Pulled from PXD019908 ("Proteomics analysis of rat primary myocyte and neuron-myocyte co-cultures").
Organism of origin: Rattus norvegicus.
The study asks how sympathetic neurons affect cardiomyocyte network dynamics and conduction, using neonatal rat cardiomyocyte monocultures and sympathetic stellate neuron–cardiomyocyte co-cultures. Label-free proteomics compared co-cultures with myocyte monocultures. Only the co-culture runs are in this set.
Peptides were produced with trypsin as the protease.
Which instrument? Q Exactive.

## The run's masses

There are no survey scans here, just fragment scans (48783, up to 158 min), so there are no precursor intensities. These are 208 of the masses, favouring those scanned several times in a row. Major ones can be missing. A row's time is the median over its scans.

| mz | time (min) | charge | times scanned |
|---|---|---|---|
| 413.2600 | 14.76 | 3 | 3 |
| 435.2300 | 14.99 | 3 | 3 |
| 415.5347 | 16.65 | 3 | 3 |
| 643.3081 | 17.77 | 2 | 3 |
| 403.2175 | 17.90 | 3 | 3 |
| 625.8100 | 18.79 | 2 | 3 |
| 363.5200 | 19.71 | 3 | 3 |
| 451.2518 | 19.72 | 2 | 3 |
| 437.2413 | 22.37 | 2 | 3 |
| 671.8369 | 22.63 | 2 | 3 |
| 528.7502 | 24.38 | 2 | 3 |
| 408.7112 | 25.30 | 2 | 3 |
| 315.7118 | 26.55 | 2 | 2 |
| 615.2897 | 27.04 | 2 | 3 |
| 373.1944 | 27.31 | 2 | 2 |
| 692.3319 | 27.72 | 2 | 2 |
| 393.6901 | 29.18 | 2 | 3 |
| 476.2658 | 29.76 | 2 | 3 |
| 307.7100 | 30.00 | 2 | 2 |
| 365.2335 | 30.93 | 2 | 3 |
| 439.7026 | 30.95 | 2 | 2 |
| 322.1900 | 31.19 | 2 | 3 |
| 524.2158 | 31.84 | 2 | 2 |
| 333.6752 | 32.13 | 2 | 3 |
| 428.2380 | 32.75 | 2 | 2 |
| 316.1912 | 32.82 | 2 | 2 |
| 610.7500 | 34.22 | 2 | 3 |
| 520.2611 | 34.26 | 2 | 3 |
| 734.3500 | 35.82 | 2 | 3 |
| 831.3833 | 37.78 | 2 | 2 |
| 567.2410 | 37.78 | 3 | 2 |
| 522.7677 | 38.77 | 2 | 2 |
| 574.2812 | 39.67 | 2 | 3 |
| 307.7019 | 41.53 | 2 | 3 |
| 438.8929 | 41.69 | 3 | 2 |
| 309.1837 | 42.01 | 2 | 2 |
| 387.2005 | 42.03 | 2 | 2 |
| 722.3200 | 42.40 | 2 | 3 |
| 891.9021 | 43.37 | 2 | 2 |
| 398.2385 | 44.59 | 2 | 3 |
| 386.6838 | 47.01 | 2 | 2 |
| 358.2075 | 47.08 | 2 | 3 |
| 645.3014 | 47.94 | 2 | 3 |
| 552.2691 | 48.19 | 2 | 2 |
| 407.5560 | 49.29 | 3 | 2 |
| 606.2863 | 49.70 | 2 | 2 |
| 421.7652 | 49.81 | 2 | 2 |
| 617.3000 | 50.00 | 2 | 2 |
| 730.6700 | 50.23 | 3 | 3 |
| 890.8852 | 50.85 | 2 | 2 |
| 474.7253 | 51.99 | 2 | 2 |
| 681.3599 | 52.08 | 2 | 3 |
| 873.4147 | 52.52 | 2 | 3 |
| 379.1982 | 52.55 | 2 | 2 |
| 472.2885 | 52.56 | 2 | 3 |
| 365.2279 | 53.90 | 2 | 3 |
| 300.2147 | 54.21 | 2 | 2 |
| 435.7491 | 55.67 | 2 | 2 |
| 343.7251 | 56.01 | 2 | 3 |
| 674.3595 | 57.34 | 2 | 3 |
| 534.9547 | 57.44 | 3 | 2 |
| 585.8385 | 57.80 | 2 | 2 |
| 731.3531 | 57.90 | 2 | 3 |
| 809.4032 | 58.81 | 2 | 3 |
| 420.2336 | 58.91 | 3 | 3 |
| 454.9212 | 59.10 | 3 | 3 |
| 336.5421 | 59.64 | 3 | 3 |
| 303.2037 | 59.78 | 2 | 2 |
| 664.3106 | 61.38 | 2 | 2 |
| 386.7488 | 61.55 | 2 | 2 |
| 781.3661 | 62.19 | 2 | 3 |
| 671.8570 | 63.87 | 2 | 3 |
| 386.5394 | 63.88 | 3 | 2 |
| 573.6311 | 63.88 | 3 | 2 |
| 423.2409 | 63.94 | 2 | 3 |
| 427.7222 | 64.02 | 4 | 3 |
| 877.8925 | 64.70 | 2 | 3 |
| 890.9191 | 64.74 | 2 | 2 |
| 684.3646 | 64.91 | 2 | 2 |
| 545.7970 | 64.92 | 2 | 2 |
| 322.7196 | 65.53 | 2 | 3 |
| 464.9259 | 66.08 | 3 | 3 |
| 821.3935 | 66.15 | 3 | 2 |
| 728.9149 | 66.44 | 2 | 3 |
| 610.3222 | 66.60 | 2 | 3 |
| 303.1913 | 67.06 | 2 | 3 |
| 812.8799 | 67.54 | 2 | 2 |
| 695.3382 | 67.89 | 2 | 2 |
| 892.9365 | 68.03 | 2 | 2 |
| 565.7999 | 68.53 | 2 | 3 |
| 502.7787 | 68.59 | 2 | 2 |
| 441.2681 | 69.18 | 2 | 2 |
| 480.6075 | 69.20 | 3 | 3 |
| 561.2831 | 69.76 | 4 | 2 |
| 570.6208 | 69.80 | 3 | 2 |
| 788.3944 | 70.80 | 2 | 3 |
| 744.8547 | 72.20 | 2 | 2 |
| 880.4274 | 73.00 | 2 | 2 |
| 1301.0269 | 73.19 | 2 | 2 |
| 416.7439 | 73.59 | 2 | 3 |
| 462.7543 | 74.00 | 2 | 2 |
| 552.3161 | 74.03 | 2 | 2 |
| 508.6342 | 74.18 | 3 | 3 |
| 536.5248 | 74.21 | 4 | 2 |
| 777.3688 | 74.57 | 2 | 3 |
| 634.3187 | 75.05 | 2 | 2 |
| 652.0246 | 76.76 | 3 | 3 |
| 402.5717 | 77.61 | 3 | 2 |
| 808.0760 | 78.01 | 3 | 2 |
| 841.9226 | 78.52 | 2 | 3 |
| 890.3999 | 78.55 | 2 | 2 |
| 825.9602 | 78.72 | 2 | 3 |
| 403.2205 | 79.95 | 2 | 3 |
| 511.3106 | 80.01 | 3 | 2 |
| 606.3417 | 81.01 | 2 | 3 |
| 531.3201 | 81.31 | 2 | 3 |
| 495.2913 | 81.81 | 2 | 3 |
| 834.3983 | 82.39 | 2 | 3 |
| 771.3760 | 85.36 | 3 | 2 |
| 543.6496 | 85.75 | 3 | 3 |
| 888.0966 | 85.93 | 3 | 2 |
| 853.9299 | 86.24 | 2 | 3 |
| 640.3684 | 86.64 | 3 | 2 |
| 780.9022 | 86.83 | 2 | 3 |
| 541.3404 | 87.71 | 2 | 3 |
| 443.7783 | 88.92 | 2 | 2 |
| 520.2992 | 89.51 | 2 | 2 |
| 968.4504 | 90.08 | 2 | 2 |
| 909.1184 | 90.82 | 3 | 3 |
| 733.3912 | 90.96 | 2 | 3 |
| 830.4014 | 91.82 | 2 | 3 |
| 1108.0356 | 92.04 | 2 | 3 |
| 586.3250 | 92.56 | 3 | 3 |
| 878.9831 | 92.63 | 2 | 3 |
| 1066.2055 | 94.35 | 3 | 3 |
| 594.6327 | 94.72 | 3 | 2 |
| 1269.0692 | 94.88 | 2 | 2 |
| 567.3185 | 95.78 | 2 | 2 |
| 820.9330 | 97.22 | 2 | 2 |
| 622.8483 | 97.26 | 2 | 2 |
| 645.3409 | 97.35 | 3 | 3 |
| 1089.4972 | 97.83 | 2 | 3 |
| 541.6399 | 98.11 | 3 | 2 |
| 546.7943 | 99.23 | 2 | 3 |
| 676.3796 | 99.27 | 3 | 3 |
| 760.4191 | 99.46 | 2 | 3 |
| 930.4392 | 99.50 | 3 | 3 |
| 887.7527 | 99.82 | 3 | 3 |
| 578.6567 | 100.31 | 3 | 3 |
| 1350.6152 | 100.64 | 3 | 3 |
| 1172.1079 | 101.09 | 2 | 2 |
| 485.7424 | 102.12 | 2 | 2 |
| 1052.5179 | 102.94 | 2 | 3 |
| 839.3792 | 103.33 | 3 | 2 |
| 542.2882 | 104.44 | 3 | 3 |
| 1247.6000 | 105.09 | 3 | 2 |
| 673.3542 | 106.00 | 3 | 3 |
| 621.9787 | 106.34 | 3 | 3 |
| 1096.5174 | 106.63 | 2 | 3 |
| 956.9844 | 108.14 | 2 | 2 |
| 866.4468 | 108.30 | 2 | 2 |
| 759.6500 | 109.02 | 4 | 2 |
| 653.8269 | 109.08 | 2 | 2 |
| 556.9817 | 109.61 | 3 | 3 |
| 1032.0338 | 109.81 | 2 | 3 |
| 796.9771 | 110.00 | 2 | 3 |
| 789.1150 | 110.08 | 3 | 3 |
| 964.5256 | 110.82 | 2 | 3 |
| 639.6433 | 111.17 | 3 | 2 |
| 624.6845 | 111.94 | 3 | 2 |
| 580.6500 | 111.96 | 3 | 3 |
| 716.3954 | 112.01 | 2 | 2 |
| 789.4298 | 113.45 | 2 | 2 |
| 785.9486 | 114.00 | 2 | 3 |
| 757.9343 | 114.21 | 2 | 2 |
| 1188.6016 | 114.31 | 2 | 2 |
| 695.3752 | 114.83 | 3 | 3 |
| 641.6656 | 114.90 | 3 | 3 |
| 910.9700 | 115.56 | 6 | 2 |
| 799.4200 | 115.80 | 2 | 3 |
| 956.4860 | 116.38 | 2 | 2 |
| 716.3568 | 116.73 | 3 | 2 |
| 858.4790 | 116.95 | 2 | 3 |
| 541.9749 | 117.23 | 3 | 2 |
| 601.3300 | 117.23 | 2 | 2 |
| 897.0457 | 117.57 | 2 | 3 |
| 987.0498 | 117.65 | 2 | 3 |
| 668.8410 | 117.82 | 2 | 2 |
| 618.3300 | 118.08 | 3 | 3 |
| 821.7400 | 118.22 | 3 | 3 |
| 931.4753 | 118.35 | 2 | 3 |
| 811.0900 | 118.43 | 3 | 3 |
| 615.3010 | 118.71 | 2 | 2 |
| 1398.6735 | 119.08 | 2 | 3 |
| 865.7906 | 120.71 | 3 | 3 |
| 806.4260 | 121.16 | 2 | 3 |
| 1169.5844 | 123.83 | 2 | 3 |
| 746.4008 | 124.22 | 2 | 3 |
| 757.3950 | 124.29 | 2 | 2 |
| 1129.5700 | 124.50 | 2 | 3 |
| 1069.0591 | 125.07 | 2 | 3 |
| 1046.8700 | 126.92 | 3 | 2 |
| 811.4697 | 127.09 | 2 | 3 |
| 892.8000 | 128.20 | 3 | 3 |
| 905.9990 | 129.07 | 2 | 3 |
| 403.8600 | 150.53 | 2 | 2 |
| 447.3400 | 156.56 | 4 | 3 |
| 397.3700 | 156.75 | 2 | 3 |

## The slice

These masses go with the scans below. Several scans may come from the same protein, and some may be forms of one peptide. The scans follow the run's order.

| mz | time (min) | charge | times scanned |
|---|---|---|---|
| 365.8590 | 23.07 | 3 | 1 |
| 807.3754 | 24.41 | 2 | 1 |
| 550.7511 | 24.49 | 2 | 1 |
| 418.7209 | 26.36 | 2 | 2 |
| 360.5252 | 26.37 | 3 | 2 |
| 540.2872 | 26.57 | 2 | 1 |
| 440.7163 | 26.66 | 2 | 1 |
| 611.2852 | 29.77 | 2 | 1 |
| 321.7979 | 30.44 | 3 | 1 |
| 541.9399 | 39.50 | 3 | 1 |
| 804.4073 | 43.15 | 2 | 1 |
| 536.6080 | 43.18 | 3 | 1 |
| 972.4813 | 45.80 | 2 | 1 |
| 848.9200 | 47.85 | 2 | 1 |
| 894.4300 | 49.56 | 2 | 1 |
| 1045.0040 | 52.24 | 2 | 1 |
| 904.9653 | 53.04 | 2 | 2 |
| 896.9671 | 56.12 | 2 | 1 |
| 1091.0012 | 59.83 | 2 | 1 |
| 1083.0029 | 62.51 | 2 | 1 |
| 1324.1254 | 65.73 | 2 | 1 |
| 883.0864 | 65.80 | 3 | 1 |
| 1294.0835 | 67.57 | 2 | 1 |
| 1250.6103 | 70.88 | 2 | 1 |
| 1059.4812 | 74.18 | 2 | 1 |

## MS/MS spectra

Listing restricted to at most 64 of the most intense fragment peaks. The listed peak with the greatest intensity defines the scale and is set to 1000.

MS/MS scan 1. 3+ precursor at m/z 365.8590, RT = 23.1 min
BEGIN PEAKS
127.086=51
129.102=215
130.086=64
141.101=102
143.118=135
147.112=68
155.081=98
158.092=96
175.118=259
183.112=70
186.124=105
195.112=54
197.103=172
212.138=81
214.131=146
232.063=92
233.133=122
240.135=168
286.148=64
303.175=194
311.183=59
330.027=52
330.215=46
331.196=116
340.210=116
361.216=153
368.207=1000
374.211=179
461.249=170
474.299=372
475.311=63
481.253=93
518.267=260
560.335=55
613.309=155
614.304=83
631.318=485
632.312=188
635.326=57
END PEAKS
Labelled peaks:
ion	m/z
y_1+	175.118
y_3+	303.175
y_4+	374.211
y_5+	461.249
y_6+	518.267
y_7+	631.318
b_2+	214.131
b_3+	311.183
b_4+	368.207
b_5++	233.133
b_7+	635.326
y_1-NH3+	158.092
y_3-NH3+	286.148
y_7-H2O+	613.309
b_2-NH3+	197.103
a_4+	340.210
PG-CO internal	127.086
PG internal	155.081
Best match: GRPGPP[Oxidation]GSAGAR 0.75; alternatively none of these 0.25

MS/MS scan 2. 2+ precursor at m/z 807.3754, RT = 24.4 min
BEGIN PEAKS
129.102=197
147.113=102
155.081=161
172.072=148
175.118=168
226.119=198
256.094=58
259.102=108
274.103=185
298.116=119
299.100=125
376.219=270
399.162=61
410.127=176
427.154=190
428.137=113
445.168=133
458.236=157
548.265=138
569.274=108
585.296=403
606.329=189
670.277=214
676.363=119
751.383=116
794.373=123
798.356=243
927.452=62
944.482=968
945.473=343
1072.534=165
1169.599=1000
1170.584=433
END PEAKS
Labelled peaks:
ion	m/z
y_1+	147.113
y_4+	376.219
y_6+	548.265
y_7+	676.363
y_10+	944.482
y_12+	1072.534
y_13+	1169.599
y_13++	585.296
b_2+	172.072
b_3+	259.102
b_5+	445.168
b_8+	670.277
y_1-H2O+	129.102
y_10-NH3+	927.452
b_4-H2O+	298.116
b_4-NH3+	299.100
b_5-H2O+	427.154
b_5-NH3+	428.137
PG internal	155.081
PGA internal	226.119
SGE-H2O internal	256.094
SGE internal	274.103
Best match: GNSGEPGAPGNKGDTGAK 0.99

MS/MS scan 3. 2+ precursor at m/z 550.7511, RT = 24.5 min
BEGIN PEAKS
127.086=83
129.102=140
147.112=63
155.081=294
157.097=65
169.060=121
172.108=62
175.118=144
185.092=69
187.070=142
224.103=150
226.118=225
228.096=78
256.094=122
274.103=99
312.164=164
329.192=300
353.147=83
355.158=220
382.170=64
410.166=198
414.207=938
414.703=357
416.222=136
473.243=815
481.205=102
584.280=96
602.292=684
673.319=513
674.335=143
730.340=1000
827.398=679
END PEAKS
Labelled peaks:
ion	m/z
y_1+	175.118
y_3+	329.192
y_4+	416.222
y_5+	473.243
y_6+	602.292
y_7+	673.319
y_8+	730.340
y_9+	827.398
y_9++	414.207
b_2+	187.070
b_3+	274.103
y_3-NH3+	312.164
y_6-H2O+	584.280
b_2-H2O+	169.060
b_3-H2O+	256.094
b_4-H2O+	353.147
b_5-H2O+	410.166
b_6-H2O+	481.205
PG-CO internal	127.086
PG internal	155.081
SP-CO internal	157.097
SP internal	185.092
PGA internal	226.118
PGAE internal	355.158
Best match: EGSPGAEGSPGR 0.99

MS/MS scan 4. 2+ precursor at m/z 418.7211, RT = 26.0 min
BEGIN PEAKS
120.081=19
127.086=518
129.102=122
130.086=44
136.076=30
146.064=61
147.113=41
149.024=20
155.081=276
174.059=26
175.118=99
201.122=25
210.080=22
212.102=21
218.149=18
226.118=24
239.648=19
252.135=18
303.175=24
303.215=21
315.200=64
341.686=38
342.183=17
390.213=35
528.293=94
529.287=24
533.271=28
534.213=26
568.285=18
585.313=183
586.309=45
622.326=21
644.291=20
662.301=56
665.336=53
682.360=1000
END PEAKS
Labelled peaks:
ion	m/z
y_1+	175.118
y_3+	303.175
y_5+	528.293
y_6+	585.313
y_7+	682.360
y_7++	341.686
y_8++	390.213
b_2+	155.081
b_3+	252.135
y_6-NH3+	568.285
y_7-NH3+	665.336
a_2+	127.086
PQ internal	226.118
Best match: GPPGPQGAR 0.99

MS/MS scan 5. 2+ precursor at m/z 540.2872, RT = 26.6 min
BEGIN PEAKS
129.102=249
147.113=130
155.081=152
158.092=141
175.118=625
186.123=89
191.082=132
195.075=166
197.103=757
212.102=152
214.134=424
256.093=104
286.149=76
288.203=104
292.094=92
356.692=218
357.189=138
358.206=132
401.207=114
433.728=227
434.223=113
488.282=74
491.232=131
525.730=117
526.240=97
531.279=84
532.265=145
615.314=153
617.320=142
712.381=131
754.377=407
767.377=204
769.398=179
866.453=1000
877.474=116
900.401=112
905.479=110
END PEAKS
Labelled peaks:
ion	m/z
y_1+	175.118
y_7+	615.314
y_8+	712.381
y_8++	356.692
y_9+	769.398
y_10+	866.453
y_10++	433.728
b_2+	214.134
y_1-NH3+	158.092
y_3-NH3+	286.149
y_4-NH3+	357.189
b_2-NH3+	197.103
parent-H2O++	531.279
PG internal	155.081
Best match: GRPGPPGSAGAR 0.90

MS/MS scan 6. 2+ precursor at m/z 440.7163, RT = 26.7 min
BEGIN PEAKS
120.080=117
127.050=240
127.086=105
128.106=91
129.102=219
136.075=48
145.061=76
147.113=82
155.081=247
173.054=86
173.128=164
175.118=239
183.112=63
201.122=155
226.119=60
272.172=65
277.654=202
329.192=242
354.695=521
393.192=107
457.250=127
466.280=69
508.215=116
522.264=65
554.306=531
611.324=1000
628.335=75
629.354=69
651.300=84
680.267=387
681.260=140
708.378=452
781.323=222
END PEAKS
Labelled peaks:
ion	m/z
y_1+	175.118
y_2+	272.172
y_3+	329.192
y_4+	457.250
y_5+	554.306
y_5++	277.654
y_6+	611.324
y_7+	708.378
y_7++	354.695
b_2+	173.054
a_2+	145.061
PG-CO internal	127.086
PG internal	155.081
PQ internal	226.119
Best match: GDPGPQGPR 0.99

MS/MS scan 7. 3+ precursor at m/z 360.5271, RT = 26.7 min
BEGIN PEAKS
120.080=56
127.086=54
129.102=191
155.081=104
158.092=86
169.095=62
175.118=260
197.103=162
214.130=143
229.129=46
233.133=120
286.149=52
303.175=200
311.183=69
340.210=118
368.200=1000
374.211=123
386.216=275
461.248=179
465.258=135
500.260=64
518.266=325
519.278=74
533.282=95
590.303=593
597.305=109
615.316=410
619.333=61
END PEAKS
The same neutral mass as scan 5, at another charge and at about the same time. Shared peaks include that scan's b_2+, y_1+ and y_7+.
Labelled peaks:
ion	m/z
y_1+	175.118
y_3+	303.175
y_4+	374.211
y_5+	461.248
y_6+	518.266
y_7+	615.316
b_2+	214.130
b_3+	311.183
b_4+	368.200
b_5+	465.258
b_5++	233.133
b_7+	619.333
y_1-NH3+	158.092
y_2-NH3+	229.129
y_3-NH3+	286.149
y_6-H2O+	500.260
y_7-H2O+	597.305
b_2-NH3+	197.103
a_4+	340.210
PG-CO internal	127.086
PG internal	155.081
Best match: GRPGPPGSAGAR 0.99

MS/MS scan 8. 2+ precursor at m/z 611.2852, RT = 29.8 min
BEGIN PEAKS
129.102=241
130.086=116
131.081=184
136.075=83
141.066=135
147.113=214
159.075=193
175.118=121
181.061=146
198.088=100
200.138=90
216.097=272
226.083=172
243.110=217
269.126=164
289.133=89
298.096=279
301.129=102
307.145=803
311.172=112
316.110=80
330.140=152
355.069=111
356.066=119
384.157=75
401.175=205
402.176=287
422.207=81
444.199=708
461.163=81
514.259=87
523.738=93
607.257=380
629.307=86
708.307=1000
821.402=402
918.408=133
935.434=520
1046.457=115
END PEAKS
Labelled peaks:
ion	m/z
y_1+	147.113
y_2+	307.145
y_3+	444.199
y_4+	607.257
y_5+	708.307
y_6+	821.402
y_7+	935.434
b_2+	159.075
b_4+	401.175
b_5+	514.259
y_1-H2O+	129.102
y_1-NH3+	130.086
y_2-H2O+	289.133
y_7-NH3+	918.408
y_8-NH3+	1046.457
y_8-NH3++	523.738
b_2-H2O+	141.066
b_3-H2O+	269.126
a_2+	131.081
SQ-H2O internal	198.088
SQ internal	216.097
HC[Carbamidomethyl] internal	298.096
YH internal	301.129
SQN internal	330.140
TYH internal	402.176
immonium Y	136.075
Best match: ASQNITYHC[Carbamidomethyl]K 0.99

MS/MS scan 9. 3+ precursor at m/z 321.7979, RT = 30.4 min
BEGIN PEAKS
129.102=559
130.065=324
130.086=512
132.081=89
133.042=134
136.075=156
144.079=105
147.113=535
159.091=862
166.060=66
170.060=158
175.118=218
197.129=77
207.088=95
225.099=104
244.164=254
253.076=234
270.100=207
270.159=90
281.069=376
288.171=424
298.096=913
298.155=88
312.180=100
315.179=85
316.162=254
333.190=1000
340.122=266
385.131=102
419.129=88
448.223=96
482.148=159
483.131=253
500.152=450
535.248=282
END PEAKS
Labelled peaks:
ion	m/z
y_1+	147.113
y_2+	333.190
y_3+	448.223
y_4+	535.248
y_1-H2O+	129.102
y_1-NH3+	130.086
y_2-H2O+	315.179
y_2-NH3+	316.162
HSD internal	340.122
C[Carbamidomethyl]HS internal	385.131
C[Carbamidomethyl]HSD internal	500.152
immonium C(cam)	133.042
immonium W	159.091
Best match: MC[Carbamidomethyl]HSDWK 0.99

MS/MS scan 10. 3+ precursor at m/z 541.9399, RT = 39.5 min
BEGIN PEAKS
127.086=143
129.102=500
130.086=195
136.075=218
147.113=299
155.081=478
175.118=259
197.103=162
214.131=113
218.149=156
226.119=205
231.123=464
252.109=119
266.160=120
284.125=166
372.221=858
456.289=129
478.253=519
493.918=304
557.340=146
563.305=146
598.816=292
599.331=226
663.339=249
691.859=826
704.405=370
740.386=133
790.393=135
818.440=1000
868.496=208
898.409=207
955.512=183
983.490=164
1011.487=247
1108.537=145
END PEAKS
Labelled peaks:
ion	m/z
y_1+	147.113
y_2+	218.149
y_4+	372.221
y_12++	563.305
y_13++	598.816
y_14++	663.339
y_15++	691.859
y_16++	740.386
y_16+++	493.918
y_1-H2O+	129.102
y_1-NH3+	130.086
PGA internal	226.119
PGE internal	284.125
Best match: GSPGEAGRP[Oxidation]GEAGLPGAK 0.35; alternatively none of these 0.65

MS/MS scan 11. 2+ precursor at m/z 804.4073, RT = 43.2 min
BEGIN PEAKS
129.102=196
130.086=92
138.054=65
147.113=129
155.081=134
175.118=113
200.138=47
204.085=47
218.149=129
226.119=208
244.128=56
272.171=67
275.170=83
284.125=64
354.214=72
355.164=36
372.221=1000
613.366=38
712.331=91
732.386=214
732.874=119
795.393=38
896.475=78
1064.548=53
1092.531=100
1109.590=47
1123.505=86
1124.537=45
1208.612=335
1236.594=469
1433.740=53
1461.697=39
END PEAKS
Labelled peaks:
ion	m/z
y_1+	147.113
y_2+	218.149
y_3+	275.170
y_4+	372.221
y_7+	613.366
y_10+	896.475
y_12+	1109.590
y_16++	732.386
b_8+	712.331
b_13+	1123.505
b_14+	1236.594
b_17+	1461.697
y_1-H2O+	129.102
y_1-NH3+	130.086
y_2-H2O+	200.138
y_4-H2O+	354.214
parent-H2O++	795.393
PG internal	155.081
PGA internal	226.119
Best match: GSPGEAGRPGEAGLPGAK 0.99

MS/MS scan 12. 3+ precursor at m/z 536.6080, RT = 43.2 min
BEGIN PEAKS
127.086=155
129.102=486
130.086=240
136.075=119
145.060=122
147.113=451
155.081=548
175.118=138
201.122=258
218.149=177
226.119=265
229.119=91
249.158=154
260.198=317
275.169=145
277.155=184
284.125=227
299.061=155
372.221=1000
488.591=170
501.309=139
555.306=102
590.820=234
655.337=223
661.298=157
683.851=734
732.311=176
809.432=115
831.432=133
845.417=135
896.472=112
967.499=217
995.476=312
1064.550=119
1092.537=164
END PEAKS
The same neutral mass as scan 11, at another charge and at about the same time. The peaks in common include scan 11's y_1+, y_2+, y_3+, y_4+ and y_10+.
Labelled peaks:
ion	m/z
y_1+	147.113
y_2+	218.149
y_3+	275.169
y_4+	372.221
y_10+	896.472
y_12++	555.306
y_13++	590.820
y_14++	655.337
y_15++	683.851
y_16+++	488.591
b_2+	145.060
y_1-H2O+	129.102
y_1-NH3+	130.086
y_2-NH3+	201.122
PG-CO internal	127.086
PG internal	155.081
PGA internal	226.119
Best match: GSPGEAGRPGEAGLPGAK 0.99

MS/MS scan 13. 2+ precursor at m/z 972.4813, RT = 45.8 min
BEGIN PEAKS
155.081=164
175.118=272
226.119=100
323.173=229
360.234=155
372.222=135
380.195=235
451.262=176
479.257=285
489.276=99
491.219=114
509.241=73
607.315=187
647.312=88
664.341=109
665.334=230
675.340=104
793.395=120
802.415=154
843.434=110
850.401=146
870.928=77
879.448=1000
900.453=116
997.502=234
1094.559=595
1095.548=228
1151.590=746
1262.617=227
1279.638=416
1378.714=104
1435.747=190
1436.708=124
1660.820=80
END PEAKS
Labelled peaks:
ion	m/z
y_1+	175.118
y_3+	360.234
y_4+	489.276
y_6+	675.340
y_8+	843.434
y_9+	900.453
y_10+	997.502
y_11+	1094.559
y_12+	1151.590
y_13+	1279.638
y_14+	1378.714
y_15+	1435.747
y_17++	802.415
y_18+	1660.820
y_19++	879.448
b_6+	509.241
b_8+	665.334
b_9+	793.395
b_10+	850.401
y_13-NH3+	1262.617
y_19-NH3++	870.928
b_6-H2O+	491.219
b_8-H2O+	647.312
PG internal	155.081
GPA internal	226.119
PGPA internal	323.173
QGPP internal	380.195
Best match: GEPGPAGVQGPPGPAGEEGKR 0.99

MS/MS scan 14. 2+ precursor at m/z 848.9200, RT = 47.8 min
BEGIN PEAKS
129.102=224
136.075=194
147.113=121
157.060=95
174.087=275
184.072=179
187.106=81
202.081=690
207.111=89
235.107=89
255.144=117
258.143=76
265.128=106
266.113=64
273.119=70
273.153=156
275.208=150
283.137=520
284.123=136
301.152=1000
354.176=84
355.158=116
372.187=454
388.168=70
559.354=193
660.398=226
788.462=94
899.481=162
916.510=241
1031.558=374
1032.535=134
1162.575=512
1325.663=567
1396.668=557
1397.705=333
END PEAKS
Labelled peaks:
ion	m/z
y_1+	147.113
y_2+	275.208
y_5+	559.354
y_6+	660.398
y_7+	788.462
y_8+	916.510
y_9+	1031.558
y_10+	1162.575
y_11+	1325.663
y_12+	1396.668
b_2+	202.081
b_3+	301.152
b_4+	372.187
y_1-H2O+	129.102
y_8-NH3+	899.481
b_2-H2O+	184.072
b_3-H2O+	283.137
b_3-NH3+	284.123
b_4-H2O+	354.176
b_4-NH3+	355.158
a_2+	174.087
a_3+	273.153
SV internal	187.106
AY-CO internal	207.111
AY internal	235.107
SVA internal	258.143
TGN internal	273.119
immonium Y	136.075
Best match: NSVAYMDQQTGNLKK 0.99

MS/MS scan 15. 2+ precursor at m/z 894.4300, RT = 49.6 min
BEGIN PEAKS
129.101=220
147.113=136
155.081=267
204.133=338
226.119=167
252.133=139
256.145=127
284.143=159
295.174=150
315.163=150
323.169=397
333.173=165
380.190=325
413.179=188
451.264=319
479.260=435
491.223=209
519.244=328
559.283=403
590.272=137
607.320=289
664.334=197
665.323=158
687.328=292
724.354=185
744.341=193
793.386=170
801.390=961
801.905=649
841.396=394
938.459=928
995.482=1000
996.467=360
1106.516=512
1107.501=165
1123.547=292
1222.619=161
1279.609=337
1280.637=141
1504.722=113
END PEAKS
Compared with scan 13, the neutral mass is about 156.10 Da lighter. Shared peaks include scan 13's b_8+ and b_9+. Moved by the same mass: scan 13's y_3+ to 204.133 (y_2+ here), y_4+ to 333.173 (y_3+ here), y_6+ to 519.244 (y_5+ here), y_8+ to 687.328 (y_7+ here), y_9+ to 744.341 (y_8+ here).
Labelled peaks:
ion	m/z
y_1+	147.113
y_2+	204.133
y_3+	333.173
y_5+	519.244
y_6+	590.272
y_7+	687.328
y_8+	744.341
y_9+	841.396
y_10+	938.459
y_11+	995.482
y_12+	1123.547
y_13+	1222.619
y_14+	1279.609
y_16++	724.354
y_17+	1504.722
y_18++	801.390
b_8+	665.323
b_9+	793.386
y_1-H2O+	129.101
y_3-H2O+	315.163
y_12-NH3+	1106.516
b_6-H2O+	491.223
PG internal	155.081
GPA internal	226.119
PGP internal	252.133
PGPA internal	323.169
QGPP internal	380.190
PGPAGV internal	479.260
Best match: GEPGPAGVQGPPGPAGEEGK 0.99

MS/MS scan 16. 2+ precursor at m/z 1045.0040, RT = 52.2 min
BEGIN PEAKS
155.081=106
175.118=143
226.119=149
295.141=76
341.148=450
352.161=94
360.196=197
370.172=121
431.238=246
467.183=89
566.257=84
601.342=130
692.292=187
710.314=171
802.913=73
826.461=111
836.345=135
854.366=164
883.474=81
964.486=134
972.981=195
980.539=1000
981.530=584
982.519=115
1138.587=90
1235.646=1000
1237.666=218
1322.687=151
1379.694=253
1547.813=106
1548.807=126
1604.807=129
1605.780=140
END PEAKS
Labelled peaks:
ion	m/z
y_1+	175.118
y_3+	360.196
y_4+	431.238
y_6+	601.342
y_8+	826.461
y_9+	883.474
y_10+	980.539
y_12+	1138.587
y_13+	1235.646
y_14+	1322.687
y_15+	1379.694
y_17+	1547.813
y_18+	1604.807
y_18++	802.913
y_22++	972.981
b_5+	370.172
b_9+	710.314
b_11+	854.366
y_22-NH3++	964.486
b_5-H2O+	352.161
b_6-H2O+	467.183
b_9-H2O+	692.292
b_11-H2O+	836.345
PG internal	155.081
PQ internal	226.119
PGAD internal	341.148
y_17+ iso1	1548.807
Best match: GSPGADGPAGSPGTPGPQGIAGQR 0.99

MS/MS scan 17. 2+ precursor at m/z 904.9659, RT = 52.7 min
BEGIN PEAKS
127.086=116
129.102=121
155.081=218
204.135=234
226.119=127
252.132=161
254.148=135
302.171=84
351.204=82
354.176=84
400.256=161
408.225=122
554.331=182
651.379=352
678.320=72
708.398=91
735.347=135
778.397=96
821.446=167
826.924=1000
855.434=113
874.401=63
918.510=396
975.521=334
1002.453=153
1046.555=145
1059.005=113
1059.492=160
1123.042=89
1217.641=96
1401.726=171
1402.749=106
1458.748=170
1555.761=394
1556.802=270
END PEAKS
Labelled peaks:
ion	m/z
y_2+	204.135
y_4+	400.256
y_6+	554.331
y_7+	651.379
y_8+	708.398
y_9+	821.446
y_10+	918.510
y_11+	975.521
y_12+	1046.555
y_14+	1217.641
y_16+	1401.726
y_17+	1458.748
y_18+	1555.761
y_18++	778.397
y_19++	826.924
y_20++	855.434
b_3+	254.148
b_4+	351.204
b_5+	408.225
b_11-NH3+	874.401
a_2+	129.102
GP-CO internal	127.086
GP internal	155.081
AGP internal	226.119
GPP internal	252.132
Best match: VGPPGPSGNAGPP[Oxidation]GPPGPVGK 0.90

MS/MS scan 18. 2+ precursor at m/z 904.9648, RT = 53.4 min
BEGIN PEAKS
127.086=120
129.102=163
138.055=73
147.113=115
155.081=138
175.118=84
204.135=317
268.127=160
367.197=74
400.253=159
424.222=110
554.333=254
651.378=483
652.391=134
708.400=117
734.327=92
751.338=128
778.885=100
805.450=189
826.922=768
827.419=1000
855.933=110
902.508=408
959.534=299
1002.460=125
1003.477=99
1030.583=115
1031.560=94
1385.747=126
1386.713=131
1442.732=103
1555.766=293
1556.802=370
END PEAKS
The same precursor as scan 17. A modification may sit on another residue here, which would move the fragments between the two sites. Shared peaks include that scan's y_2+, y_4+, y_6+, y_7+, y_8+, y_18+ and y_19++.
Labelled peaks:
ion	m/z
y_1+	147.113
y_2+	204.135
y_4+	400.253
y_6+	554.333
y_7+	651.378
y_8+	708.400
y_9+	805.450
y_10+	902.508
y_11+	959.534
y_12+	1030.583
y_17+	1442.732
y_18+	1555.766
y_19++	826.922
b_4+	367.197
b_5+	424.222
a_2+	129.102
GP-CO internal	127.086
GP internal	155.081
GPP[Oxidation] internal	268.127
y_19++ iso1	827.419
Best match: VGPP[Oxidation]GPSGNAGPPGPPGPVGK 0.85; alternatively none of these 0.15

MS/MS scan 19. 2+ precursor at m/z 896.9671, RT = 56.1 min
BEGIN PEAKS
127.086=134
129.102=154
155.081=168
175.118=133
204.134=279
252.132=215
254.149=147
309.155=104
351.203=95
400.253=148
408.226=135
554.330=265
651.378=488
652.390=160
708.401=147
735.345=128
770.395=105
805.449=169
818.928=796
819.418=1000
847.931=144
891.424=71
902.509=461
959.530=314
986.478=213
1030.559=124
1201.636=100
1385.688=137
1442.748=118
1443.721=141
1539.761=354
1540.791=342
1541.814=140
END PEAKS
Compared with scan 18, this peptide measures about 16.00 Da lighter. Shared peaks include scan 18's y_6+, y_7+, y_8+, y_9+, y_10+, y_11+, y_12+ and y_17+. Shifted by that mass, divided by the ion's charge: scan 18's b_4+ to 351.203, b_5+ to 408.226, y_18+ to 1539.761, y_19++ to 818.928.
Labelled peaks:
ion	m/z
y_2+	204.134
y_4+	400.253
y_6+	554.330
y_7+	651.378
y_8+	708.401
y_9+	805.449
y_10+	902.509
y_11+	959.530
y_12+	1030.559
y_14+	1201.636
y_17+	1442.748
y_18+	1539.761
y_18++	770.395
y_19++	818.928
b_3+	254.149
b_4+	351.203
b_5+	408.226
b_11+	891.424
a_2+	129.102
GP-CO internal	127.086
GP internal	155.081
GPP internal	252.132
GPPG internal	309.155
Best match: VGPPGPSGNAGPPGPPGPVGK 0.99

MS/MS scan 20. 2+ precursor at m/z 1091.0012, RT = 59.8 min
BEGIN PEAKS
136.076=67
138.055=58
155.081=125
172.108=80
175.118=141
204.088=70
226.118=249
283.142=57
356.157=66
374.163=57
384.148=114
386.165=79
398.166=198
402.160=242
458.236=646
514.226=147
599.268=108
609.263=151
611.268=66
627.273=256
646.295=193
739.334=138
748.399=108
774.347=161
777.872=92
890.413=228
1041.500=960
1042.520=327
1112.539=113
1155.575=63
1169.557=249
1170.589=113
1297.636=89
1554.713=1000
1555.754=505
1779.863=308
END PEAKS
Labelled peaks:
ion	m/z
y_1+	175.118
y_4+	458.236
y_6+	646.295
y_7+	774.347
y_10+	1041.500
y_11+	1112.539
y_12+	1169.557
y_13+	1297.636
y_16+	1554.713
y_16++	777.872
y_19+	1779.863
y_19++	890.413
b_5+	402.160
b_8+	627.273
b_5-H2O+	384.148
b_8-H2O+	609.263
a_5+	374.163
PG internal	155.081
GAP internal	226.118
P[Oxidation]GSQ internal	386.165
P[Oxidation]GSQGA internal	514.226
Best match: GDTGAPGAP[Oxidation]GSQGAPGLQGMPGER 0.90

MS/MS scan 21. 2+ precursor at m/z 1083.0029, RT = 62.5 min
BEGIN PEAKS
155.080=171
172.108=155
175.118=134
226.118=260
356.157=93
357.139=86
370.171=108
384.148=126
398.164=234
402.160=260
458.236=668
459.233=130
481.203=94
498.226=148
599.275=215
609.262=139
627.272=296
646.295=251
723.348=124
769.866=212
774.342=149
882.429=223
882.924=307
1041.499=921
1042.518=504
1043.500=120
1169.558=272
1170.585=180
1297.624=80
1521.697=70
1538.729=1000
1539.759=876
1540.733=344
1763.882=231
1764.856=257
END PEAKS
Against scan 20, this peptide measures about 16.00 Da lighter. Recurring here: that scan's b_8+, y_1+, y_4+, y_6+, y_7+, y_10+, y_12+ and y_13+. Moved by the same mass, divided by the ion's charge: that scan's y_16+ to 1538.729, y_16++ to 769.866, y_19++ to 882.429.
Labelled peaks:
ion	m/z
y_1+	175.118
y_4+	458.236
y_6+	646.295
y_7+	774.342
y_10+	1041.499
y_12+	1169.558
y_13+	1297.624
y_16+	1538.729
y_16++	769.866
y_19++	882.429
b_5+	402.160
b_8+	627.272
y_16-NH3+	1521.697
b_5-H2O+	384.148
b_6-H2O+	481.203
b_8-H2O+	609.262
a_8+	599.275
PG internal	155.080
GAP internal	226.118
PGSQ internal	370.171
PGSQGA internal	498.226
y_19++ iso1	882.924
Best match: GDTGAPGAPGSQGAPGLQGMPGER 0.90

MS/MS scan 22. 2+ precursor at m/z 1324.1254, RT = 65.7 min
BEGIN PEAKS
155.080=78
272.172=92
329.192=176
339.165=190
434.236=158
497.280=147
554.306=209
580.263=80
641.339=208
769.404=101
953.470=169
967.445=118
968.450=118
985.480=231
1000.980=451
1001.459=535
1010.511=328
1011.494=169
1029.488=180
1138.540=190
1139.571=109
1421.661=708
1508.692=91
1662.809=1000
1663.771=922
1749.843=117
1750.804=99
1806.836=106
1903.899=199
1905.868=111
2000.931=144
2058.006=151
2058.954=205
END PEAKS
Labelled peaks:
ion	m/z
y_2+	272.172
y_3+	329.192
y_5+	497.280
y_6+	554.306
y_7+	641.339
y_9+	769.404
y_11+	953.470
y_12+	1010.511
y_13+	1138.540
y_16+	1421.661
y_17+	1508.692
y_19+	1662.809
y_20+	1749.843
y_21+	1806.836
y_22+	1903.899
y_23+	2000.931
y_23++	1000.980
y_24++	1029.488
b_11+	985.480
b_11-H2O+	967.445
b_11-NH3+	968.450
GP internal	155.080
PPGS internal	339.165
Best match: GFSGLQGPPGSPGSPGEQGPSGASGPAGPR 0.99

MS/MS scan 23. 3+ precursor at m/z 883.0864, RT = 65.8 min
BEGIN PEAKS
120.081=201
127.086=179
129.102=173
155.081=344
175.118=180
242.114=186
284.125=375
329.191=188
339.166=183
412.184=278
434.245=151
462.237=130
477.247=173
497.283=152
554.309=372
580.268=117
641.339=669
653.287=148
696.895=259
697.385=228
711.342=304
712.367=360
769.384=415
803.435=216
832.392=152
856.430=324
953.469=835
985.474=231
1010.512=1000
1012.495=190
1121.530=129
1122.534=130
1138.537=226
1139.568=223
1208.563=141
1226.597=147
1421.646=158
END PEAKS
The same neutral mass as scan 22, at another charge and at about the same time. The peaks in common include that scan's b_11+, y_3+, y_5+, y_6+, y_7+, y_11+, y_12+ and y_13+.
Labelled peaks:
ion	m/z
y_1+	175.118
y_3+	329.191
y_5+	497.283
y_6+	554.309
y_7+	641.339
y_8+	712.367
y_9+	769.384
y_10+	856.430
y_11+	953.469
y_11++	477.247
y_12+	1010.512
y_13+	1138.537
y_16++	711.342
b_5+	462.237
b_11+	985.474
b_13+	1139.568
b_14+	1226.597
b_13-H2O+	1121.530
b_13-NH3+	1122.534
b_14-H2O+	1208.563
GP-CO internal	127.086
GP internal	155.081
PGS internal	242.114
PGE internal	284.125
PPGS internal	339.166
PGEQ internal	412.184
immonium F	120.081
Best match: GFSGLQGPPGSPGSPGEQGPSGASGPAGPR 0.99

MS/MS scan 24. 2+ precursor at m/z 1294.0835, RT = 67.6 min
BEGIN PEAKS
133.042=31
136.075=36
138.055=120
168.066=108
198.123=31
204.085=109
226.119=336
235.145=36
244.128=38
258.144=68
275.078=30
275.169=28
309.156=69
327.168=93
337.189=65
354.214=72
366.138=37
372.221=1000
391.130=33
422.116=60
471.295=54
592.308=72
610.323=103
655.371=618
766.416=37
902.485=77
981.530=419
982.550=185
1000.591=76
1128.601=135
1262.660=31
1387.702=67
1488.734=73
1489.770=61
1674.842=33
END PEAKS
Labelled peaks:
ion	m/z
y_2+	275.169
y_3+	372.221
y_4+	471.295
y_6+	655.371
y_9+	981.530
y_10+	1128.601
y_12+	1387.702
y_13+	1488.734
y_2-NH3+	258.144
y_3-H2O+	354.214
y_7-NH3+	766.416
a_2+	235.145
QP-CO internal	198.123
QP internal	226.119
C[Carbamidomethyl]N internal	275.078
C[Carbamidomethyl]NM[Oxidation] internal	422.116
immonium C(cam)	133.042
immonium Y	136.075
Best match: VYC[Carbamidomethyl]NM[Oxidation]ETGQTC[Carbamidomethyl]VFPTQPSVPQK 0.90

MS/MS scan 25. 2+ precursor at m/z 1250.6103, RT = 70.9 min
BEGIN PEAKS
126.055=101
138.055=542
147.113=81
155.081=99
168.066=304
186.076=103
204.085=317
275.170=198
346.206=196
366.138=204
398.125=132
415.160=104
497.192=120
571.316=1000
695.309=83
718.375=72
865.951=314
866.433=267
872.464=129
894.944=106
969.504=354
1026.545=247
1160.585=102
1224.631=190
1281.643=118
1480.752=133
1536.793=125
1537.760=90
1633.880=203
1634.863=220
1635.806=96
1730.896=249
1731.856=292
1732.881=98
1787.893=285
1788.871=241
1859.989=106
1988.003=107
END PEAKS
Labelled peaks:
ion	m/z
y_1+	147.113
y_3+	275.170
y_4+	346.206
y_7+	571.316
y_8+	718.375
y_10+	872.464
y_11+	969.504
y_12+	1026.545
y_14+	1224.631
y_15+	1281.643
y_18+	1536.793
y_20+	1730.896
y_20++	865.951
y_21+	1787.893
b_5+	415.160
b_5-NH3+	398.125
b_6-NH3+	497.192
b_9-H2O+	695.309
GP internal	155.081
Best match: GNDGAVGAAGPPGPTGPTGPPGFPGAAGAK 0.90

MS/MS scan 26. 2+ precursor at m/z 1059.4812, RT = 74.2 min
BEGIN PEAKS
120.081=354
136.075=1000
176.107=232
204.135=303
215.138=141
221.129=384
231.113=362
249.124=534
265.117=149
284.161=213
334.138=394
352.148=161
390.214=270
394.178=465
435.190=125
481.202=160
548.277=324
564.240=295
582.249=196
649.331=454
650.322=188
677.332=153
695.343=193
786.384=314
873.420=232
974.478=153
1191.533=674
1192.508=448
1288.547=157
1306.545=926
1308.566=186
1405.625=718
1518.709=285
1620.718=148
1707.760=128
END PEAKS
Labelled peaks:
ion	m/z
y_2+	204.135
y_3+	390.214
y_5+	548.277
y_6+	649.331
y_7+	786.384
y_8+	873.420
y_9+	974.478
y_11+	1191.533
y_12+	1306.545
y_13+	1405.625
y_14+	1518.709
b_2+	249.124
y_12-H2O+	1288.547
b_2-H2O+	231.113
b_3-H2O+	394.178
b_4-H2O+	481.202
b_5-H2O+	582.249
b_6-H2O+	695.343
a_2+	221.129
TL internal	215.138
TY internal	265.117
TYS-H2O internal	334.138
TYS internal	352.148
immonium F	120.081
immonium Y	136.075
Best match: FTYSTLVDGC[Carbamidomethyl]TSHTGTWGK 0.99

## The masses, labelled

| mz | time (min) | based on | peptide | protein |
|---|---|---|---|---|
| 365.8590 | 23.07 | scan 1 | GRPGPP[Oxidation]GSAGAR (uncertain) | Col1a1, if the peptide is right |
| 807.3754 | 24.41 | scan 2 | GNSGEPGAPGNKGDTGAK | Col1a1 |
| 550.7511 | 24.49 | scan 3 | EGSPGAEGSPGR | Col1a1 |
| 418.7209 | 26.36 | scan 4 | GPPGPQGAR | Col1a1 (or a close relative) |
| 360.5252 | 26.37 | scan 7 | GRPGPPGSAGAR | Col1a1 |
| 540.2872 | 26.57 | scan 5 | GRPGPPGSAGAR | Col1a1 |
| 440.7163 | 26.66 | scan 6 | GDPGPQGPR | Col1a1 (or a close relative) |
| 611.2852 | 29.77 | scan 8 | ASQNITYHC[Carbamidomethyl]K | Col1a1 (or a close relative) |
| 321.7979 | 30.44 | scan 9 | MC[Carbamidomethyl]HSDWK | Col1a1 |
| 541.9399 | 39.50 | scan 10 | GSPGEAGRP[Oxidation]GEAGLPGAK (only a guess) | Col1a1, if the peptide is right |
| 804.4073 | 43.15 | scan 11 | GSPGEAGRPGEAGLPGAK | Col1a1 |
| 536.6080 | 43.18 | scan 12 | GSPGEAGRPGEAGLPGAK | Col1a1 |
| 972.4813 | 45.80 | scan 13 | GEPGPAGVQGPPGPAGEEGKR | Col1a1 |
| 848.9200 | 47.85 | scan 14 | NSVAYMDQQTGNLKK | Col1a1 |
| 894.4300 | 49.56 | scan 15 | GEPGPAGVQGPPGPAGEEGK | Col1a1 |
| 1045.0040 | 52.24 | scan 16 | GSPGADGPAGSPGTPGPQGIAGQR | Col1a1 |
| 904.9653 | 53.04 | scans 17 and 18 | VGPPGPSGNAGPP[Oxidation]GPPGPVGK | Col1a1 |
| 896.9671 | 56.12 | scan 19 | VGPPGPSGNAGPPGPPGPVGK | Col1a1 |
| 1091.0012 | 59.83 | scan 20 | GDTGAPGAP[Oxidation]GSQGAPGLQGMPGER | Col1a1 |
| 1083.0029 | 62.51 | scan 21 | GDTGAPGAPGSQGAPGLQGMPGER | Col1a1 |
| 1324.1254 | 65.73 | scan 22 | GFSGLQGPPGSPGSPGEQGPSGASGPAGPR | Col1a1 |
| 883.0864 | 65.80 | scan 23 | GFSGLQGPPGSPGSPGEQGPSGASGPAGPR | Col1a1 |
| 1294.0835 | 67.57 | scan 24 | VYC[Carbamidomethyl]NM[Oxidation]ETGQTC[Carbamidomethyl]VFPTQPSVPQK | Col1a1 |
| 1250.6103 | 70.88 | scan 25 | GNDGAVGAAGPPGPTGPTGPPGFPGAAGAK | Col1a1 |
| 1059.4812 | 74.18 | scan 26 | FTYSTLVDGC[Carbamidomethyl]TSHTGTWGK | Col1a1 |

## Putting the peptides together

- Scans 2, 3, 4, 5, 6, 7, 8, 9, 11, 12, 13, 14, 15, 16, 17, 18, 19, 20, 21, 22, 23, 24, 25 and 26: 18 peptides of Collagen alpha-1(I) chain (Col1a1, P02454). These scans cover residues 105-113, 234-242, 300-341, 420-458, 510-527, 699-722, 872-892, 924-947, 1004-1015, 1101-1130, 1253-1259, 1278-1299, 1351-1375 and 1395-1413 of its 1453 residues. 3 of the peptides could also come from a close relative. Scans 1 and 10 may belong here too.